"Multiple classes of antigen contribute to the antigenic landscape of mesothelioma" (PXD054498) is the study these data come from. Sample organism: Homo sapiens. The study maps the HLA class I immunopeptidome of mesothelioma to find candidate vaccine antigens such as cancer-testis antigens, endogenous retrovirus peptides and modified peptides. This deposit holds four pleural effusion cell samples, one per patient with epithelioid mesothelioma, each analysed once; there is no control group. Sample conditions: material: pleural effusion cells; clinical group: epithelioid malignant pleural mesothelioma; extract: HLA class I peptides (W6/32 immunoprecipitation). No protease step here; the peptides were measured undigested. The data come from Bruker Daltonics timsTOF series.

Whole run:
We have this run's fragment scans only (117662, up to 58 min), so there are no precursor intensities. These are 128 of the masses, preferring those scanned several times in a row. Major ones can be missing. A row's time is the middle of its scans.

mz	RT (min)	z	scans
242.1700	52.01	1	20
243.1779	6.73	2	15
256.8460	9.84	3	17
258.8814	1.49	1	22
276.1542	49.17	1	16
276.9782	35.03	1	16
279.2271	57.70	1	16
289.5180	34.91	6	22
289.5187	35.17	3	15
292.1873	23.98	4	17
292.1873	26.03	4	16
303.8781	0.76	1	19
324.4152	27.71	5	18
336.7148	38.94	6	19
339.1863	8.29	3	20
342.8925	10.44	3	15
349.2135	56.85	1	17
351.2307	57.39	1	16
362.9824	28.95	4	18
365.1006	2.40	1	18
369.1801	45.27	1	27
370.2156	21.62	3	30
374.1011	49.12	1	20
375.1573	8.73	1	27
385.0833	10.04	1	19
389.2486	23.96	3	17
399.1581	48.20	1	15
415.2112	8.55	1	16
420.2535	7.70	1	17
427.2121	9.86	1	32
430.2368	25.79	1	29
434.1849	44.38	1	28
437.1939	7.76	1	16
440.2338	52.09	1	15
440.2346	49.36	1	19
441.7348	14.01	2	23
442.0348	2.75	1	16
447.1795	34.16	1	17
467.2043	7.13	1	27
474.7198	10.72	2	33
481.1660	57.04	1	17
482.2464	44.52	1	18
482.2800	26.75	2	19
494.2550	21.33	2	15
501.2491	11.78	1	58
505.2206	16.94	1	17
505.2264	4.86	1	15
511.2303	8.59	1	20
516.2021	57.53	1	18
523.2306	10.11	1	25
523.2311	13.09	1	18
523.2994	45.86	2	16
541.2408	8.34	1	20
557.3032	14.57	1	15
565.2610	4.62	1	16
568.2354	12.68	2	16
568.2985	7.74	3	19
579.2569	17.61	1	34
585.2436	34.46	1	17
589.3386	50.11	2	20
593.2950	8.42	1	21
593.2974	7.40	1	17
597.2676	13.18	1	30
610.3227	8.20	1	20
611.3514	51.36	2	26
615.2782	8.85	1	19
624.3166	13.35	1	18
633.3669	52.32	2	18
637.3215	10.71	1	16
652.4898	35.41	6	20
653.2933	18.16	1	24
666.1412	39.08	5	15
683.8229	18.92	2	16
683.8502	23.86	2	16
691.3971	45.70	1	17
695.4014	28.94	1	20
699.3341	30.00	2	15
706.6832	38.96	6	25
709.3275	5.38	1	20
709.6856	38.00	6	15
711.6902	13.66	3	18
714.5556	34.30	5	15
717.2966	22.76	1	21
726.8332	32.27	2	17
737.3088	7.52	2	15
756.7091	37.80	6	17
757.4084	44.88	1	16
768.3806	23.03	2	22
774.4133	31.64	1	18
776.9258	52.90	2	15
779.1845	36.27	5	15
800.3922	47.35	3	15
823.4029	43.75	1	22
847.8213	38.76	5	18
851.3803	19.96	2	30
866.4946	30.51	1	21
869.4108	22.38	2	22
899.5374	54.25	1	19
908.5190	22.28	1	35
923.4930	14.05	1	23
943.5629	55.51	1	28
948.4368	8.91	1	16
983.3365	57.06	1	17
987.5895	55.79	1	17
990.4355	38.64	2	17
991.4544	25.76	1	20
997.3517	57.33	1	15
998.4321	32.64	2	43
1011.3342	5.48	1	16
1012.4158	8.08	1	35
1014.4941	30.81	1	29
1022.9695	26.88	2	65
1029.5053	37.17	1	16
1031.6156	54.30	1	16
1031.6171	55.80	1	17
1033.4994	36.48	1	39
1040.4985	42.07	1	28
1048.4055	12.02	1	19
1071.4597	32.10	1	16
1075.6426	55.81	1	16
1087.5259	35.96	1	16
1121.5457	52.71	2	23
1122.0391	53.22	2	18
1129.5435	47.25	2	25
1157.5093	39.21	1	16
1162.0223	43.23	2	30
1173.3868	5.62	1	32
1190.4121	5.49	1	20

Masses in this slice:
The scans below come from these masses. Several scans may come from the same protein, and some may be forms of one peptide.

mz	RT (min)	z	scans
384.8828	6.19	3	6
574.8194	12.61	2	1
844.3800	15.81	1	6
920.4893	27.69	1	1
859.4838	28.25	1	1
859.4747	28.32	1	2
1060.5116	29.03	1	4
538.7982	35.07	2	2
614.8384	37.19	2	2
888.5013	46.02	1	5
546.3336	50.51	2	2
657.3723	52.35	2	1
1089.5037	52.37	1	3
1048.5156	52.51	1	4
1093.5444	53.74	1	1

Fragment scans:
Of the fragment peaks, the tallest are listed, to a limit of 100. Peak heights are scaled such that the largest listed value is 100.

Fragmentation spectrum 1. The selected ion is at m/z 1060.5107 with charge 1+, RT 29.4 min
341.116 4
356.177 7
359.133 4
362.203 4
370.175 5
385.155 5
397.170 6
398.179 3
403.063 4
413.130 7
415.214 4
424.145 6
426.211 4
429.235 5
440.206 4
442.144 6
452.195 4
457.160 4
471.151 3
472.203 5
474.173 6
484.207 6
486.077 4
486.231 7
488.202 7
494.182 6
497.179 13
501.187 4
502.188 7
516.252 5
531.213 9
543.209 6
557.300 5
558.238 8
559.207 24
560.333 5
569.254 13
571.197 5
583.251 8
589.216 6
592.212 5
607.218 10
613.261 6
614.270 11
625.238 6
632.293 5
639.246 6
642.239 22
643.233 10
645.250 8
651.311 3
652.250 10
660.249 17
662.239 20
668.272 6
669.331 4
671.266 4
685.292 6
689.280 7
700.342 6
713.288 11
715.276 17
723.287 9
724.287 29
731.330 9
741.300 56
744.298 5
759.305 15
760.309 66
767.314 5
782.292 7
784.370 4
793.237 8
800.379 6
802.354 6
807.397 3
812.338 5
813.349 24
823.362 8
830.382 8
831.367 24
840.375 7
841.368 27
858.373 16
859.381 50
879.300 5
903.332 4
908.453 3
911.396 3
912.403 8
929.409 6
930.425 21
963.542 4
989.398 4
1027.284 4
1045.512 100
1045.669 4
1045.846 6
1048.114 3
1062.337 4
Top hit: AEGDEGTVVAL
P(correct): 0.95
Protein: Lysophospholipid acyltransferase 5 (LPCAT3, Q6P1A2)
Fragment annotation: 502.19 [b5] | 559.21 [b6] | 642.24 [b7-18] | 643.23 [b7-18 isotope] | 660.25 [b7] | 741.30 [b8-18] | 759.31 [b8] | 830.38 [a9] | 840.38 [b9-18] | 858.37 [b9] | 911.40 [b10-18] | 929.41 [b10]

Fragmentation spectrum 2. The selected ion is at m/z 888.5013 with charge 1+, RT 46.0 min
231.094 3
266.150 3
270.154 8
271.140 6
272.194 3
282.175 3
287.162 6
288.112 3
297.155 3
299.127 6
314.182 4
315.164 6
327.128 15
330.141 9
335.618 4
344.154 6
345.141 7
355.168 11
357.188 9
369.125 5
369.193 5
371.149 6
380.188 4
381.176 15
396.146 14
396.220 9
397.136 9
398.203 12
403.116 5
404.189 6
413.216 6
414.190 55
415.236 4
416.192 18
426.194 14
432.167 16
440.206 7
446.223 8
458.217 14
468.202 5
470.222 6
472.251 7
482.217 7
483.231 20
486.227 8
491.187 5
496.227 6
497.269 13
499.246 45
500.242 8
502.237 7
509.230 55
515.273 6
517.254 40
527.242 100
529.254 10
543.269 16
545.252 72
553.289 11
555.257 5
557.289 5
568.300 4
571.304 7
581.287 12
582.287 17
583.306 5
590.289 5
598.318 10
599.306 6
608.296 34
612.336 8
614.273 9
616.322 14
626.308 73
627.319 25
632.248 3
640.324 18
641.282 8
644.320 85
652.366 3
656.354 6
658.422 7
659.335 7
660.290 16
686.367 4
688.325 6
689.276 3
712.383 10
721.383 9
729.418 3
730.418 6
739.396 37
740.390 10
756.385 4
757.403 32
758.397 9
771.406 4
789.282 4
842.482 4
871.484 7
Top hit: TEGGSLVLL
P(correct): 0.98
Protein: Apolipoprotein L1 (APOL1, O14791)
Fragment annotation: 231.09 [b2] | 288.11 [b3] | 315.16 [GGSL internal] | 327.13 [b4-18] | 345.14 [b4] | 432.17 [b5] | 517.25 [a6] | 527.24 [b6-18] | 545.25 [b6] | 616.32 [a7] | 626.31 [b7-18] | 627.32 [b7-18 isotope] | 644.32 [b7] | 658.42 [y7] | 729.42 [a8] | 739.40 [b8-18] | 740.39 [b8-18 isotope] | 757.40 [b8] | 758.40 [b8 isotope] | 871.48 [prec-17]

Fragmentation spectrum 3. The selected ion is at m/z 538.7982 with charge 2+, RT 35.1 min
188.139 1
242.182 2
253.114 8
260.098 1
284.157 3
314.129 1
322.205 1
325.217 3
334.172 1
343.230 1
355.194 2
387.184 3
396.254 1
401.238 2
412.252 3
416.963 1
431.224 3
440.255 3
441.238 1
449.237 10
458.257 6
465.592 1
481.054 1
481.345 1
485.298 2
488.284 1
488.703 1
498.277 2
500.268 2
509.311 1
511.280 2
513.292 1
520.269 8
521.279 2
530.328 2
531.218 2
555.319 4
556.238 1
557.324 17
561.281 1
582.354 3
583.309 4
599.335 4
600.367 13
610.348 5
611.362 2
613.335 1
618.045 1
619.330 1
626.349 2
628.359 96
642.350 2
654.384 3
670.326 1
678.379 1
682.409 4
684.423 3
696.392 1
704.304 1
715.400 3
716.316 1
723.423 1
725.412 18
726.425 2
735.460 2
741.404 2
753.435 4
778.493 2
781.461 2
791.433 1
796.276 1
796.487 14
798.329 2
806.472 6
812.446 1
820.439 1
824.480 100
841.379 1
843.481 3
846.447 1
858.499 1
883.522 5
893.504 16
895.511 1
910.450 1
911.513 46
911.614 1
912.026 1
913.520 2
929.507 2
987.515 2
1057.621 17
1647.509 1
Top hit: KLTDVAPVSF
P(correct): 0.99
Protein: Apolipoprotein L1 (APOL1, O14791)
Fragment annotation: 242.18 [b2] | 253.11 [y2] | 284.16 [PVS internal] | 325.22 [b3-18] | 334.17 [y3-18] | 343.23 [b3] | 355.19 [APVS internal] | 387.18 [TDVA internal] | 431.22 [y4-18] | 441.24 [b4-17] | 449.24 [y4] | 458.26 [b4] | 520.27 [y5] | 521.28 [y5 isotope] | 557.32 [b5] | 600.37 [a6] | 610.35 [b6-18] | 611.36 [b6-18 isotope] | 619.33 [y6] | 628.36 [b6] | 725.41 [b7] | 726.43 [b7 isotope] | 796.49 [a8] | 806.47 [b8-18] | 824.48 [b8] | 883.52 [a9] | 893.50 [b9-18] | 911.51 [b9]

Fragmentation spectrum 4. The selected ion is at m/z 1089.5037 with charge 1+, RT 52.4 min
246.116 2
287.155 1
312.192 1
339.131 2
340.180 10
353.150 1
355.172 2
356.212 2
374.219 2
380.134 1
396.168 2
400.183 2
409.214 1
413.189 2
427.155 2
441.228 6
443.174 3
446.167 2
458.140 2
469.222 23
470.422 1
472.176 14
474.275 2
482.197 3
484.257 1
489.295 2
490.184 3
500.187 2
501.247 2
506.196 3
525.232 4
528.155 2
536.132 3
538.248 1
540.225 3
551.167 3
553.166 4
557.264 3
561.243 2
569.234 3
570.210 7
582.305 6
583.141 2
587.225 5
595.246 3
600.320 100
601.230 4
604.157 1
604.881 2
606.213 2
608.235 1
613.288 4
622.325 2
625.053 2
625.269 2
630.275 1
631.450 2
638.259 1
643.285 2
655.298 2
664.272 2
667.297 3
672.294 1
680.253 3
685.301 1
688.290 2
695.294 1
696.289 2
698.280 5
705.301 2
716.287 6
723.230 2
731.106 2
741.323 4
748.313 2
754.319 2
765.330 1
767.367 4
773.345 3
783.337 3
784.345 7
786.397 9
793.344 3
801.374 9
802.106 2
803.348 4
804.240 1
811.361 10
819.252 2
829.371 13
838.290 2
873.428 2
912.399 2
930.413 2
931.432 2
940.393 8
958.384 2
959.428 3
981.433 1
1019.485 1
Top hit: SESWPELEL
P(correct): 0.99
Protein: Leucine-rich repeat-containing protein 47 (LRRC47, Q8N1G4)
Fragment annotation: 340.18 [PEL internal] | 356.21 [y3-18] | 374.22 [y3] | 469.22 [PELE internal] | 472.18 [b4-18] | 490.18 [b4] | 569.23 [b5-18] | 582.31 [y5-18] | 587.23 [b5] | 600.32 [y5] | 688.29 [a6] | 698.28 [b6-18] | 716.29 [b6] | 786.40 [y6] | 801.37 [a7] | 811.36 [b7-18] | 829.37 [b7] | 873.43 [y7] | 930.41 [a8] | 931.43 [a8 isotope] | 940.39 [b8-18] | 958.38 [b8]

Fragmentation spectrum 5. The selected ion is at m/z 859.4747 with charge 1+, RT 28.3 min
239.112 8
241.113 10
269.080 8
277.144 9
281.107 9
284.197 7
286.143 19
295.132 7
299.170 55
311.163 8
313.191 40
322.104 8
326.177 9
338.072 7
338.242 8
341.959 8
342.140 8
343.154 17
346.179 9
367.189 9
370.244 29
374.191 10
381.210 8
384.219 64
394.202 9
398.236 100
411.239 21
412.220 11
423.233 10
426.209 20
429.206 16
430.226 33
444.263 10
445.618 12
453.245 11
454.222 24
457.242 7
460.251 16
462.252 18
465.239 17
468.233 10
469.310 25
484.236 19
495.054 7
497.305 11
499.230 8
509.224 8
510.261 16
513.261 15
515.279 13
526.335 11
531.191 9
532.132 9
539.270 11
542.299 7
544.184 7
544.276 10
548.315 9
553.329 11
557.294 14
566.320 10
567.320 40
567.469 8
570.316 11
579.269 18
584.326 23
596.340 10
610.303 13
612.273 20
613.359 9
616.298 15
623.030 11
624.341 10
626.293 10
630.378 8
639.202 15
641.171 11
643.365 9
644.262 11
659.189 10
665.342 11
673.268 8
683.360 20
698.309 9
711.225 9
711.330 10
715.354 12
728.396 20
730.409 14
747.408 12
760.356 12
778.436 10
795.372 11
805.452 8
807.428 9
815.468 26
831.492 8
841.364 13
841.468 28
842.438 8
Top hit: IANVVSGSL
P(correct): 0.99
Protein: Apolipoprotein L1 (APOL1, O14791)
Fragment annotation: 299.17 [b3] | 370.24 [a4] | 381.21 [b4-17] | 384.22 [ANVV internal] | 398.24 [b4] | 462.25 [y5] | 469.31 [a5] | 497.31 [b5] | 566.32 [b6-18] | 584.33 [b6] | 624.34 [b7-17] | 728.40 [b8] | 841.47 [prec-18]

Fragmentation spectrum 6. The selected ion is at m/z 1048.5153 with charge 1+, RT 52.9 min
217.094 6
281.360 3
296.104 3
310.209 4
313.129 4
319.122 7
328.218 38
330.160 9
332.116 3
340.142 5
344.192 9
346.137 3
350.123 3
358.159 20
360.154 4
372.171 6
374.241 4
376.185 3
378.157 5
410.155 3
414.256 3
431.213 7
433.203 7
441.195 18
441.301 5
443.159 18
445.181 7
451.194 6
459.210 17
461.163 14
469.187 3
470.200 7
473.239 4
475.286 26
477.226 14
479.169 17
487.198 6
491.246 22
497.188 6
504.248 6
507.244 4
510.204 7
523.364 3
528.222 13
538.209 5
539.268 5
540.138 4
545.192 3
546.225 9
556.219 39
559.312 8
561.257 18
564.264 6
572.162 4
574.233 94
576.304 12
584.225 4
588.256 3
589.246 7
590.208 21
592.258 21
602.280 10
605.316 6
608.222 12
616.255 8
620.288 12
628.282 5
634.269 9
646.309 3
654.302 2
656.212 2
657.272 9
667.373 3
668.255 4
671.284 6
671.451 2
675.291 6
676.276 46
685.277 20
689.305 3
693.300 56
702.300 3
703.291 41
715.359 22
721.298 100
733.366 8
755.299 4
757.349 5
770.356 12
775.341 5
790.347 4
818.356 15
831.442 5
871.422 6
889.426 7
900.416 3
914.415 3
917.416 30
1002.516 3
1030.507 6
Top hit: SELEDFPVL
P(correct): 0.99
Protein: Exonuclease 3'-5' domain-containing protein 2 (EXD2, Q9NVH0)
Fragment annotation: 310.21 [y3-18] | 328.22 [y3] | 330.16 [b3] | 340.14 [LED-18 internal] | 344.19 [FPV internal] | 358.16 [LED internal] | 360.15 [DFP internal] | 372.17 [ELE internal] | 431.21 [a4] | 441.20 [b4-18] | 459.21 [b4] | 475.29 [y4] | 487.20 [ELED internal] | 556.22 [b5-18] | 574.23 [b5] | 693.30 [a6] | 703.29 [b6-18] | 721.30 [b6] | 790.35 [a7] | 818.36 [b7] | 889.43 [a8] | 917.42 [b8] | 1030.51 [prec-18]

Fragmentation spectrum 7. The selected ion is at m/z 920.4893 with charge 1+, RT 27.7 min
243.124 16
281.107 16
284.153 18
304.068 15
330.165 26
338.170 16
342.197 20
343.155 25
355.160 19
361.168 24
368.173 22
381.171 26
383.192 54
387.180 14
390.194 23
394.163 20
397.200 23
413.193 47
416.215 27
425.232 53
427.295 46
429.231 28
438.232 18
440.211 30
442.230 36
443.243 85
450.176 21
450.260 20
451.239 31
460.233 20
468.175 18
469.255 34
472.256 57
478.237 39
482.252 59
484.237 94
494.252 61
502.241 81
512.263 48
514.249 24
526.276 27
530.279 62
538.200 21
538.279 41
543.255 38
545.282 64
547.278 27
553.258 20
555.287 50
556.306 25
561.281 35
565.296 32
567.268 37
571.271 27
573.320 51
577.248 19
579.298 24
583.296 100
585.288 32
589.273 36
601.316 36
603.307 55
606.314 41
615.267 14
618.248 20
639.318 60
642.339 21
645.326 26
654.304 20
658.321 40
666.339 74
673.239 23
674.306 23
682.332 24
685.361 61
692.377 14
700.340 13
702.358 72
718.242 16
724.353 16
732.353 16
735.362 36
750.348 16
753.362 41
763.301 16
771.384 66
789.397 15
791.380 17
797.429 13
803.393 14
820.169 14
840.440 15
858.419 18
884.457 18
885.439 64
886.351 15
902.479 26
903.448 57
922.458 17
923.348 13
Top hit: LEVTSATSL
P(correct): 0.99
Protein: Leucine-rich repeat-containing protein 47 (LRRC47, Q8N1G4)
Fragment annotation: 243.12 [b2] | 330.17 [EVT internal] | 342.20 [b3] | 361.17 [TSAT internal] | 425.23 [b4-18] | 443.24 [b4] | 460.23 [y5-18] | 478.24 [y5] | 512.26 [b5-18] | 530.28 [b5] | 561.28 [y6-18] | 573.32 [a6] | 579.30 [y6] | 583.30 [b6-18] | 601.32 [b6] | 702.36 [b7] | 771.38 [b8-18] | 789.40 [b8] | 902.48 [prec-18] | 903.45 [prec-17]

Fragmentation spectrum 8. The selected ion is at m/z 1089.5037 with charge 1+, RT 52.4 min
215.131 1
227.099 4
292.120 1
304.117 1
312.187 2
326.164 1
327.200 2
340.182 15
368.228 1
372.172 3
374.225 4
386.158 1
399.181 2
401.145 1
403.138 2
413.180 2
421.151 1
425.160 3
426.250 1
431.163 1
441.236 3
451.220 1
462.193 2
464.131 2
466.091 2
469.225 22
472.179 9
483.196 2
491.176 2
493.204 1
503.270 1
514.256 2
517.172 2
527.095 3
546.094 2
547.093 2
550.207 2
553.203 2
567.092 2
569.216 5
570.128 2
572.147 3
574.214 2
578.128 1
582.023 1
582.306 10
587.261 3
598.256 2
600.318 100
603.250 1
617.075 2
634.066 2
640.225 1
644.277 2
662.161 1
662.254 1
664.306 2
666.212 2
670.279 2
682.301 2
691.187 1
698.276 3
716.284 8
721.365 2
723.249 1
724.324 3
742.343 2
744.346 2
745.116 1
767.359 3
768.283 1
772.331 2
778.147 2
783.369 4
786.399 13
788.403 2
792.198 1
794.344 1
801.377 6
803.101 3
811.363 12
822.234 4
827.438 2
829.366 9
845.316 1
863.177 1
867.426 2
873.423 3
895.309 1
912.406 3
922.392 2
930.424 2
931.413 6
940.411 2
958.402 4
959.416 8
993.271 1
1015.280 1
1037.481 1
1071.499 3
The same precursor as scan 4 and at about the same time. The peaks in common include that scan's b6, b7, b8, y3, y5, y6 and y7.
Top hit: SESWPELEL
P(correct): 0.99
Protein: Leucine-rich repeat-containing protein 47 (LRRC47, Q8N1G4)
Fragment annotation: 227.10 [PE internal] | 304.12 [b3] | 340.18 [PEL internal] | 372.17 [ELE internal] | 374.23 [y3] | 413.18 [WPE internal] | 469.23 [PELE internal] | 472.18 [b4-18] | 503.27 [y4] | 582.31 [y5-18] | 600.32 [y5] | 698.28 [b6-18] | 716.28 [b6] | 786.40 [y6] | 801.38 [a7] | 811.36 [b7-18] | 829.37 [b7] | 873.42 [y7] | 930.42 [a8] | 940.41 [b8-18] | 958.40 [b8] | 1071.50 [prec-18]

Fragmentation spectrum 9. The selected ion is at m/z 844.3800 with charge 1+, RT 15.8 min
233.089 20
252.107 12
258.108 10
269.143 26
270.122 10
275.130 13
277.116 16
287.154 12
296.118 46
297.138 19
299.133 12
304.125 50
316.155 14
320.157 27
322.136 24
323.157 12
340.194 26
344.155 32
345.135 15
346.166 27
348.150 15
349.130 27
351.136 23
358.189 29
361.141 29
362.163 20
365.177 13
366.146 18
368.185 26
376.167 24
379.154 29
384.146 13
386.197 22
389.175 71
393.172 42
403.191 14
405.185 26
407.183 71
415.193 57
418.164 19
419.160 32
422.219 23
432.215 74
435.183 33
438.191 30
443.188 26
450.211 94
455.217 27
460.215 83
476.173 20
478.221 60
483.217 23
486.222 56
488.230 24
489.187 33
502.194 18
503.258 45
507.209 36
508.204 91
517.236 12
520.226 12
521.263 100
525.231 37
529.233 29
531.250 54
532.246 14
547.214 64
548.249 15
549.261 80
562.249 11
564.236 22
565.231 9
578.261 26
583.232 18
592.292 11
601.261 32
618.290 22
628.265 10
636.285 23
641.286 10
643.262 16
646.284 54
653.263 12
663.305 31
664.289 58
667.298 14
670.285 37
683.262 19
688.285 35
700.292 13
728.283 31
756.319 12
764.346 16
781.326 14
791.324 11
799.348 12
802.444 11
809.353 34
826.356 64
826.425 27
Top hit: GVYSAANY
P(correct): 0.99
Protein: Probable ATP-dependent RNA helicase DDX5 (DDX5, P17844)
Fragment annotation: 296.12 [y2] | 304.13 [YSA-18 internal] | 320.16 [b3] | 322.14 [YSA internal] | 344.16 [SAAN internal] | 389.18 [b4-18] | 393.17 [YSAA internal] | 407.18 [b4] | 438.19 [y4] | 460.22 [b5-18] | 478.22 [b5] | 507.21 [y5-18] | 508.20 [y5-17] | 521.26 [a6] | 525.23 [y5] | 531.25 [b6-18] | 532.25 [b6-18 isotope] | 549.26 [b6] | 646.28 [b7-17] | 663.31 [b7] | 670.29 [y6-18] | 688.29 [y6] | 826.36 [prec-18]

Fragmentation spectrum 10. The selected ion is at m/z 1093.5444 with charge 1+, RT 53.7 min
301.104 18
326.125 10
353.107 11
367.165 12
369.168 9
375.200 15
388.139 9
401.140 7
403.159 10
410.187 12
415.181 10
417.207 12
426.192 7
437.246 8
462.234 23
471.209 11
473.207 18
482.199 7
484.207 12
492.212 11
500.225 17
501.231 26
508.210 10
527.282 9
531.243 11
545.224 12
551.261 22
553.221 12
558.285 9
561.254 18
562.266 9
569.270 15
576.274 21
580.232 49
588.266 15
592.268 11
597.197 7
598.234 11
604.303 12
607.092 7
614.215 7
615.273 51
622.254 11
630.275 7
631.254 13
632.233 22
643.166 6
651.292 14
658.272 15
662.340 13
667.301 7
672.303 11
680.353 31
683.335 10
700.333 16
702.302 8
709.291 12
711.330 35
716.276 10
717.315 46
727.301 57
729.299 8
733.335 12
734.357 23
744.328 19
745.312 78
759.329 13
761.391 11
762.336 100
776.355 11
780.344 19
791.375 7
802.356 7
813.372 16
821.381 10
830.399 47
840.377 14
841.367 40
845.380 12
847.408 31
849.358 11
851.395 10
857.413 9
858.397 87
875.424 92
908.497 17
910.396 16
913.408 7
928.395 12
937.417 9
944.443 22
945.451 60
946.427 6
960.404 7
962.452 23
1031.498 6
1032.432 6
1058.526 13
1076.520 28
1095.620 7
Top hit: GENISNFLSL
P(correct): 0.99
Protein: Apolipoprotein L1 (APOL1, O14791)
Fragment annotation: 301.10 [b3] | 375.20 [NFL internal] | 462.23 [ISNF internal] | 484.21 [b5-17] | 501.23 [b5] | 598.23 [b6-17] | 615.27 [b6] | 662.34 [y6-18] | 680.35 [y6] | 744.33 [b7-18] | 745.31 [b7-17] | 762.34 [b7] | 857.41 [b8-18] | 858.40 [b8-17] | 875.42 [b8] | 944.44 [b9-18] | 945.45 [b9-17] | 962.45 [b9] | 1076.52 [prec-17]

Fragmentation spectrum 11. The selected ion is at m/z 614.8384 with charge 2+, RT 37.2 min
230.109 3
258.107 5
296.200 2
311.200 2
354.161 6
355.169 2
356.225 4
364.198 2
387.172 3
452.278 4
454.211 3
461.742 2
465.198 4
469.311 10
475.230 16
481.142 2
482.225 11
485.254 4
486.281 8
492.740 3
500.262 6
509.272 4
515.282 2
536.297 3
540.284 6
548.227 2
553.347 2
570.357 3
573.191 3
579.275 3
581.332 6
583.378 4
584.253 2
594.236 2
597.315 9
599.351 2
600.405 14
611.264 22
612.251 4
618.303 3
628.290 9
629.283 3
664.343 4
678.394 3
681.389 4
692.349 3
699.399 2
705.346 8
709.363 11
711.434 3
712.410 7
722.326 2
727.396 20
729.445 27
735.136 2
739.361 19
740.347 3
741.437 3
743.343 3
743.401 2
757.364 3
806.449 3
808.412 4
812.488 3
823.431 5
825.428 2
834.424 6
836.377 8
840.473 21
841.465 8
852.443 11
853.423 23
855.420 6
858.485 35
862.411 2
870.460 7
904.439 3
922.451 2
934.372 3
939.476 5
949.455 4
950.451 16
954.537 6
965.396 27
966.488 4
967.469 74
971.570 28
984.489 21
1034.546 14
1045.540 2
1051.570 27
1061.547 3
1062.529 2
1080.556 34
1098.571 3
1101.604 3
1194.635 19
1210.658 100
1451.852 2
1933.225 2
Top hit: QELEEKLNIL
P(correct): 0.99
Protein: Apolipoprotein L1 (APOL1, O14791)
Fragment annotation: 230.11 [a2] | 258.11 [b2] | 354.16 [b3-17] | 355.17 [b3-17 isotope] | 356.23 [y6-18(2+)] | 469.31 [KLNI internal] | 482.23 [b4-18] | 486.28 [y8(2+)] | 492.74 [b8(2+)] | 500.26 [LEEK internal] | 540.28 [b9-18(2+)] | 583.38 [y5-17] | 600.41 [y5] | 611.26 [b5-18] | 612.25 [b5-17] | 629.28 [b5] | 711.43 [y6-18] | 712.41 [y6-17] | 729.45 [y6] | 739.36 [b6-18] | 740.35 [b6-17] | 757.36 [b6] | 840.47 [y7-18] | 841.47 [y7-17] | 852.44 [b7-18] | 853.42 [b7-17] | 858.49 [y7] | 870.46 [b7] | 954.54 [y8-17] | 966.49 [b8-18] | 967.47 [b8-17] | 971.57 [y8] | 984.49 [b8] | 1080.56 [b9-17]

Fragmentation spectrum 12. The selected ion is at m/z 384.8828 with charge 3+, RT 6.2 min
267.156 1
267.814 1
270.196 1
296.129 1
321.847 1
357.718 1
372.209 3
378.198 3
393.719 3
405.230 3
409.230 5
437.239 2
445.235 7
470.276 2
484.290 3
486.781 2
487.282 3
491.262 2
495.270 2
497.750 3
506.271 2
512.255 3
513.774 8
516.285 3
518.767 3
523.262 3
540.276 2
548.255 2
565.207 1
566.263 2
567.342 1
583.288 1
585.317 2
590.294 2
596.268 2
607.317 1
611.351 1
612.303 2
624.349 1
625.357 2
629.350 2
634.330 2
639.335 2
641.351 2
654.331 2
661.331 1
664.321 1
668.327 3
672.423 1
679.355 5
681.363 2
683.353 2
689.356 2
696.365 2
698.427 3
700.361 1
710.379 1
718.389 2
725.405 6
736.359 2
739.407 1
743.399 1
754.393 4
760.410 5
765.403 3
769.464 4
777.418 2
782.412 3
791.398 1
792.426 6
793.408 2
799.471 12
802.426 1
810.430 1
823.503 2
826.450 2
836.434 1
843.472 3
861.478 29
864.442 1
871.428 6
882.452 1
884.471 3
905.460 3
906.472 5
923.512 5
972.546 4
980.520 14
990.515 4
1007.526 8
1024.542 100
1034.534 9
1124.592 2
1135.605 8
Top hit: KTNLRRTTY
P(correct): 0.99
Protein: Probable ATP-dependent RNA helicase DDX5 (DDX5, P17844)
Fragment annotation: 405.23 [y6(2+)] | 523.26 [y4-17] | 540.28 [y4] | 679.36 [y5-17] | 696.37 [y5] | 769.46 [b6] | 792.43 [y6-17] | 905.46 [y7-18] | 906.47 [y7-17] | 923.51 [y7] | 1007.53 [y8-17] | 1024.54 [y8]

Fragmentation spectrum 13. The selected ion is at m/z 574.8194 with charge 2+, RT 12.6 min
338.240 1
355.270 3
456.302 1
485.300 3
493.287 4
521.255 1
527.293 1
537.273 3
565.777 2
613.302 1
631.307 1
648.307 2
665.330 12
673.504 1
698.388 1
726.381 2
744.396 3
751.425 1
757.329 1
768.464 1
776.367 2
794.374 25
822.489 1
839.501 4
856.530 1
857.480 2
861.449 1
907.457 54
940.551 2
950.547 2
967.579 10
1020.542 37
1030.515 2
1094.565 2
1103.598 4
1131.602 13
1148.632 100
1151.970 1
Top hit: KLLEQRAQY
P(correct): 0.99
Protein: RNA polymerase-associated protein CTR9 homolog (CTR9, Q6PD62)
Fragment annotation: 338.24 [b3-17] | 355.27 [b3] | 527.29 [LEQR internal] | 537.27 [y4] | 648.31 [y5-17] | 665.33 [y5] | 768.46 [b6] | 776.37 [y6-18] | 794.37 [y6] | 822.49 [b7-17] | 839.50 [b7] | 907.46 [y7] | 950.55 [b8-17] | 967.58 [b8] | 1020.54 [y8] | 1148.63 [prec]

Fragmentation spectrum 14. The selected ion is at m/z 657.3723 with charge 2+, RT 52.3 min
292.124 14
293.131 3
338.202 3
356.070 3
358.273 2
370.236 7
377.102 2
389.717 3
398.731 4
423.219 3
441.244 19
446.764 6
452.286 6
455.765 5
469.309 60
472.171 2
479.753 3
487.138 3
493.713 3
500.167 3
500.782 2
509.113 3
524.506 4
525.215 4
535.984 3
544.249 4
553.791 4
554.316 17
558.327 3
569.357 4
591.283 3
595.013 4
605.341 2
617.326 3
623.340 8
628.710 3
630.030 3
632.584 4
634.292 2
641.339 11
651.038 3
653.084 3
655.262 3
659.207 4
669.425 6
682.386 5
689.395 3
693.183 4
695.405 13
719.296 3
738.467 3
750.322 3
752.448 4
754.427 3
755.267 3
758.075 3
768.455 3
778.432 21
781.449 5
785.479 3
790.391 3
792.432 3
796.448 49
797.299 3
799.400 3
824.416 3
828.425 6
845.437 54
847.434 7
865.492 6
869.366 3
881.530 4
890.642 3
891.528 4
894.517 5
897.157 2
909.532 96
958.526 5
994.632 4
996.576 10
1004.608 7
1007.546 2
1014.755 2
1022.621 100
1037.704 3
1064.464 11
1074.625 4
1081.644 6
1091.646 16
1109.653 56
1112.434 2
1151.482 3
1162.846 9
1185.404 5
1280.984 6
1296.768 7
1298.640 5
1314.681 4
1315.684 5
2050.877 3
Top hit: KQVIPETLLSW
P(correct): 0.99
Protein: Phospholipase B-like 1 (PLBD1, Q6P4A8)
Fragment annotation: 292.12 [y2] | 293.13 [y2 isotope] | 389.72 [b7-18(2+)] | 398.73 [b7(2+)] | 446.76 [b8-17(2+)] | 452.29 [b4-17] | 469.31 [b4] | 554.32 [PETLL internal] | 641.34 [PETLLS internal] | 695.41 [b6] | 768.46 [a7] | 778.43 [b7-18] | 796.45 [b7] | 845.44 [y7] | 881.53 [a8] | 891.53 [b8-18] | 909.53 [b8] | 958.53 [y8] | 994.63 [a9] | 1004.61 [b9-18] | 1022.62 [b9] | 1081.64 [a10] | 1091.65 [b10-18] | 1109.65 [b10]

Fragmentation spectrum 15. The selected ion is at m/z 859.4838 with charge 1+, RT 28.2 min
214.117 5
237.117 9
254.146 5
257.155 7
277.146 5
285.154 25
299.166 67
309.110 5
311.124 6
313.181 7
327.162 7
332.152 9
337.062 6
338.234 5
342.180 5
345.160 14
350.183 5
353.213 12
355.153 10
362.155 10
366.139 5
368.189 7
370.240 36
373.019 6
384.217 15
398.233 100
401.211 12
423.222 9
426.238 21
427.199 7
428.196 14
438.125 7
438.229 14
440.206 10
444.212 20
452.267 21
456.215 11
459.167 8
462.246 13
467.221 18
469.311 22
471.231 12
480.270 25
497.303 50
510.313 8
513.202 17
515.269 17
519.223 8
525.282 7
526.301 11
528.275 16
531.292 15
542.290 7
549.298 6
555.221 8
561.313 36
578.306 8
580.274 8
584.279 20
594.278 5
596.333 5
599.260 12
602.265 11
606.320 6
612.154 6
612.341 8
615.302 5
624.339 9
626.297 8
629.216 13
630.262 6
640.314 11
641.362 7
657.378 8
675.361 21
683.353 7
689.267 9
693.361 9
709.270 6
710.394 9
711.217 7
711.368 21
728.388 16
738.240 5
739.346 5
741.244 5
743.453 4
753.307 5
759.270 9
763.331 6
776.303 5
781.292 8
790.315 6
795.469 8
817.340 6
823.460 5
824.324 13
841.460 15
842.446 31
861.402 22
The same precursor as scan 5 and at about the same time. Recurring here: scan 5's b3, b4, b5, b8 and y5.
Top hit: IANVVSGSL
P(correct): 0.80
Competing matches: LAGGVVVGTS (0.15)
Different peptides fit this precursor.
Protein: Apolipoprotein L1 (APOL1, O14791), if the peptide is right
Fragment annotation for the first candidate: 285.15 [ANV internal] | 299.17 [b3] | 313.18 [NVV internal] | 345.16 [y4-18] | 370.24 [a4] | 384.22 [ANVV internal] | 398.23 [b4] | 462.25 [y5] | 469.31 [a5] | 480.27 [b5-17] | 497.30 [b5] | 561.31 [y6] | 624.34 [b7-17] | 641.36 [b7] | 675.36 [y7] | 710.39 [b8-18] | 711.37 [b8-17] | 728.39 [b8] | 841.46 [prec-18] | 842.45 [prec-17]

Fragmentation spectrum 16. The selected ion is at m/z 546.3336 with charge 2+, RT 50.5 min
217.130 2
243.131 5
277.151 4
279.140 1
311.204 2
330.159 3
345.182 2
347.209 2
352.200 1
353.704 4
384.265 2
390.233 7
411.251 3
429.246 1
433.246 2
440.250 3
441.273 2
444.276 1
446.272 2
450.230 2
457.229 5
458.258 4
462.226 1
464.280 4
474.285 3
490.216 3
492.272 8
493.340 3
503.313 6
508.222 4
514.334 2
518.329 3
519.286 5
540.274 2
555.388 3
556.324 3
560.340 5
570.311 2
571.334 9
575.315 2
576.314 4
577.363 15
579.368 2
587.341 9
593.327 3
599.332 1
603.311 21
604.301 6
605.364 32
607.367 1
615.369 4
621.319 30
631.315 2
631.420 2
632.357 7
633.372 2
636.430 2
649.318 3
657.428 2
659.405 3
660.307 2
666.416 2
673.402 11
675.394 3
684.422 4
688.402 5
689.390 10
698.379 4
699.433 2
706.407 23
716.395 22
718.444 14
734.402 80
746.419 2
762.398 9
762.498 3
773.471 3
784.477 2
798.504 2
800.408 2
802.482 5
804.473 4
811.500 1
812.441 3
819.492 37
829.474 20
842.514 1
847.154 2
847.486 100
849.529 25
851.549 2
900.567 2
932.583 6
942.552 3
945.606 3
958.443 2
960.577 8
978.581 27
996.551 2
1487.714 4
Top hit: IESKYLILL
P(correct): 0.99
Protein: TBC1 domain family member 2B (TBC1D2B, Q9UPU7)
Fragment annotation: 243.13 [b2] | 277.15 [YL internal] | 330.16 [b3] | 390.23 [YLI internal] | 440.25 [b4-18] | 458.26 [b4] | 492.27 [SKYL internal] | 503.31 [YLIL internal] | 518.33 [KYLI internal] | 593.33 [a5] | 603.31 [b5-18] | 604.30 [b5-17] | 621.32 [b5] | 706.41 [a6] | 716.40 [b6-18] | 734.40 [b6] | 762.50 [y6] | 819.49 [a7] | 829.47 [b7-18] | 847.49 [b7] | 849.53 [y7] | 932.58 [a8] | 942.55 [b8-18] | 960.58 [b8] | 978.58 [y8]

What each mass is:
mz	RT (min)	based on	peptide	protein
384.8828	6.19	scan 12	KTNLRRTTY	DDX5
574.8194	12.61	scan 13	KLLEQRAQY	CTR9
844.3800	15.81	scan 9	GVYSAANY	DDX5
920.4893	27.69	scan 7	LEVTSATSL	LRRC47
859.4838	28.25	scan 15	IANVVSGSL (uncertain)	APOL1, if the peptide is right
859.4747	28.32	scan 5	IANVVSGSL	APOL1
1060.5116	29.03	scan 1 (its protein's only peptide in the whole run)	AEGDEGTVVAL	LPCAT3 (rests on one peptide)
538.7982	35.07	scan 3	KLTDVAPVSF	APOL1
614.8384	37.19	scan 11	QELEEKLNIL	APOL1
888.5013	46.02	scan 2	TEGGSLVLL	APOL1
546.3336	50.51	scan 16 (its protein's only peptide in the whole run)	IESKYLILL	TBC1D2B (rests on one peptide)
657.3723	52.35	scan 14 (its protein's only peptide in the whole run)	KQVIPETLLSW	PLBD1 (rests on one peptide)
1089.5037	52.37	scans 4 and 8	SESWPELEL	LRRC47
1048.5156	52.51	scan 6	SELEDFPVL	EXD2
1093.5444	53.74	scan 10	GENISNFLSL	APOL1

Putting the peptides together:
- Scans 2, 3, 5, 10 and 11: 5 peptides of Apolipoprotein L1 (APOL1, O14791). These scans cover residues 174-182, 200-208, 259-268, 334-343 and 376-385 of its 398 residues. Scan 15 may belong here too.
- Scans 4, 7 and 8: 2 peptides of Leucine-rich repeat-containing protein 47 (LRRC47, Q8N1G4). These scans cover residues 7-15 and 481-489 of its 583 residues.
- Scans 9 and 12: 2 peptides of Probable ATP-dependent RNA helicase DDX5 (DDX5, P17844). These scans cover residues 236-244 and 533-540 of its 614 residues.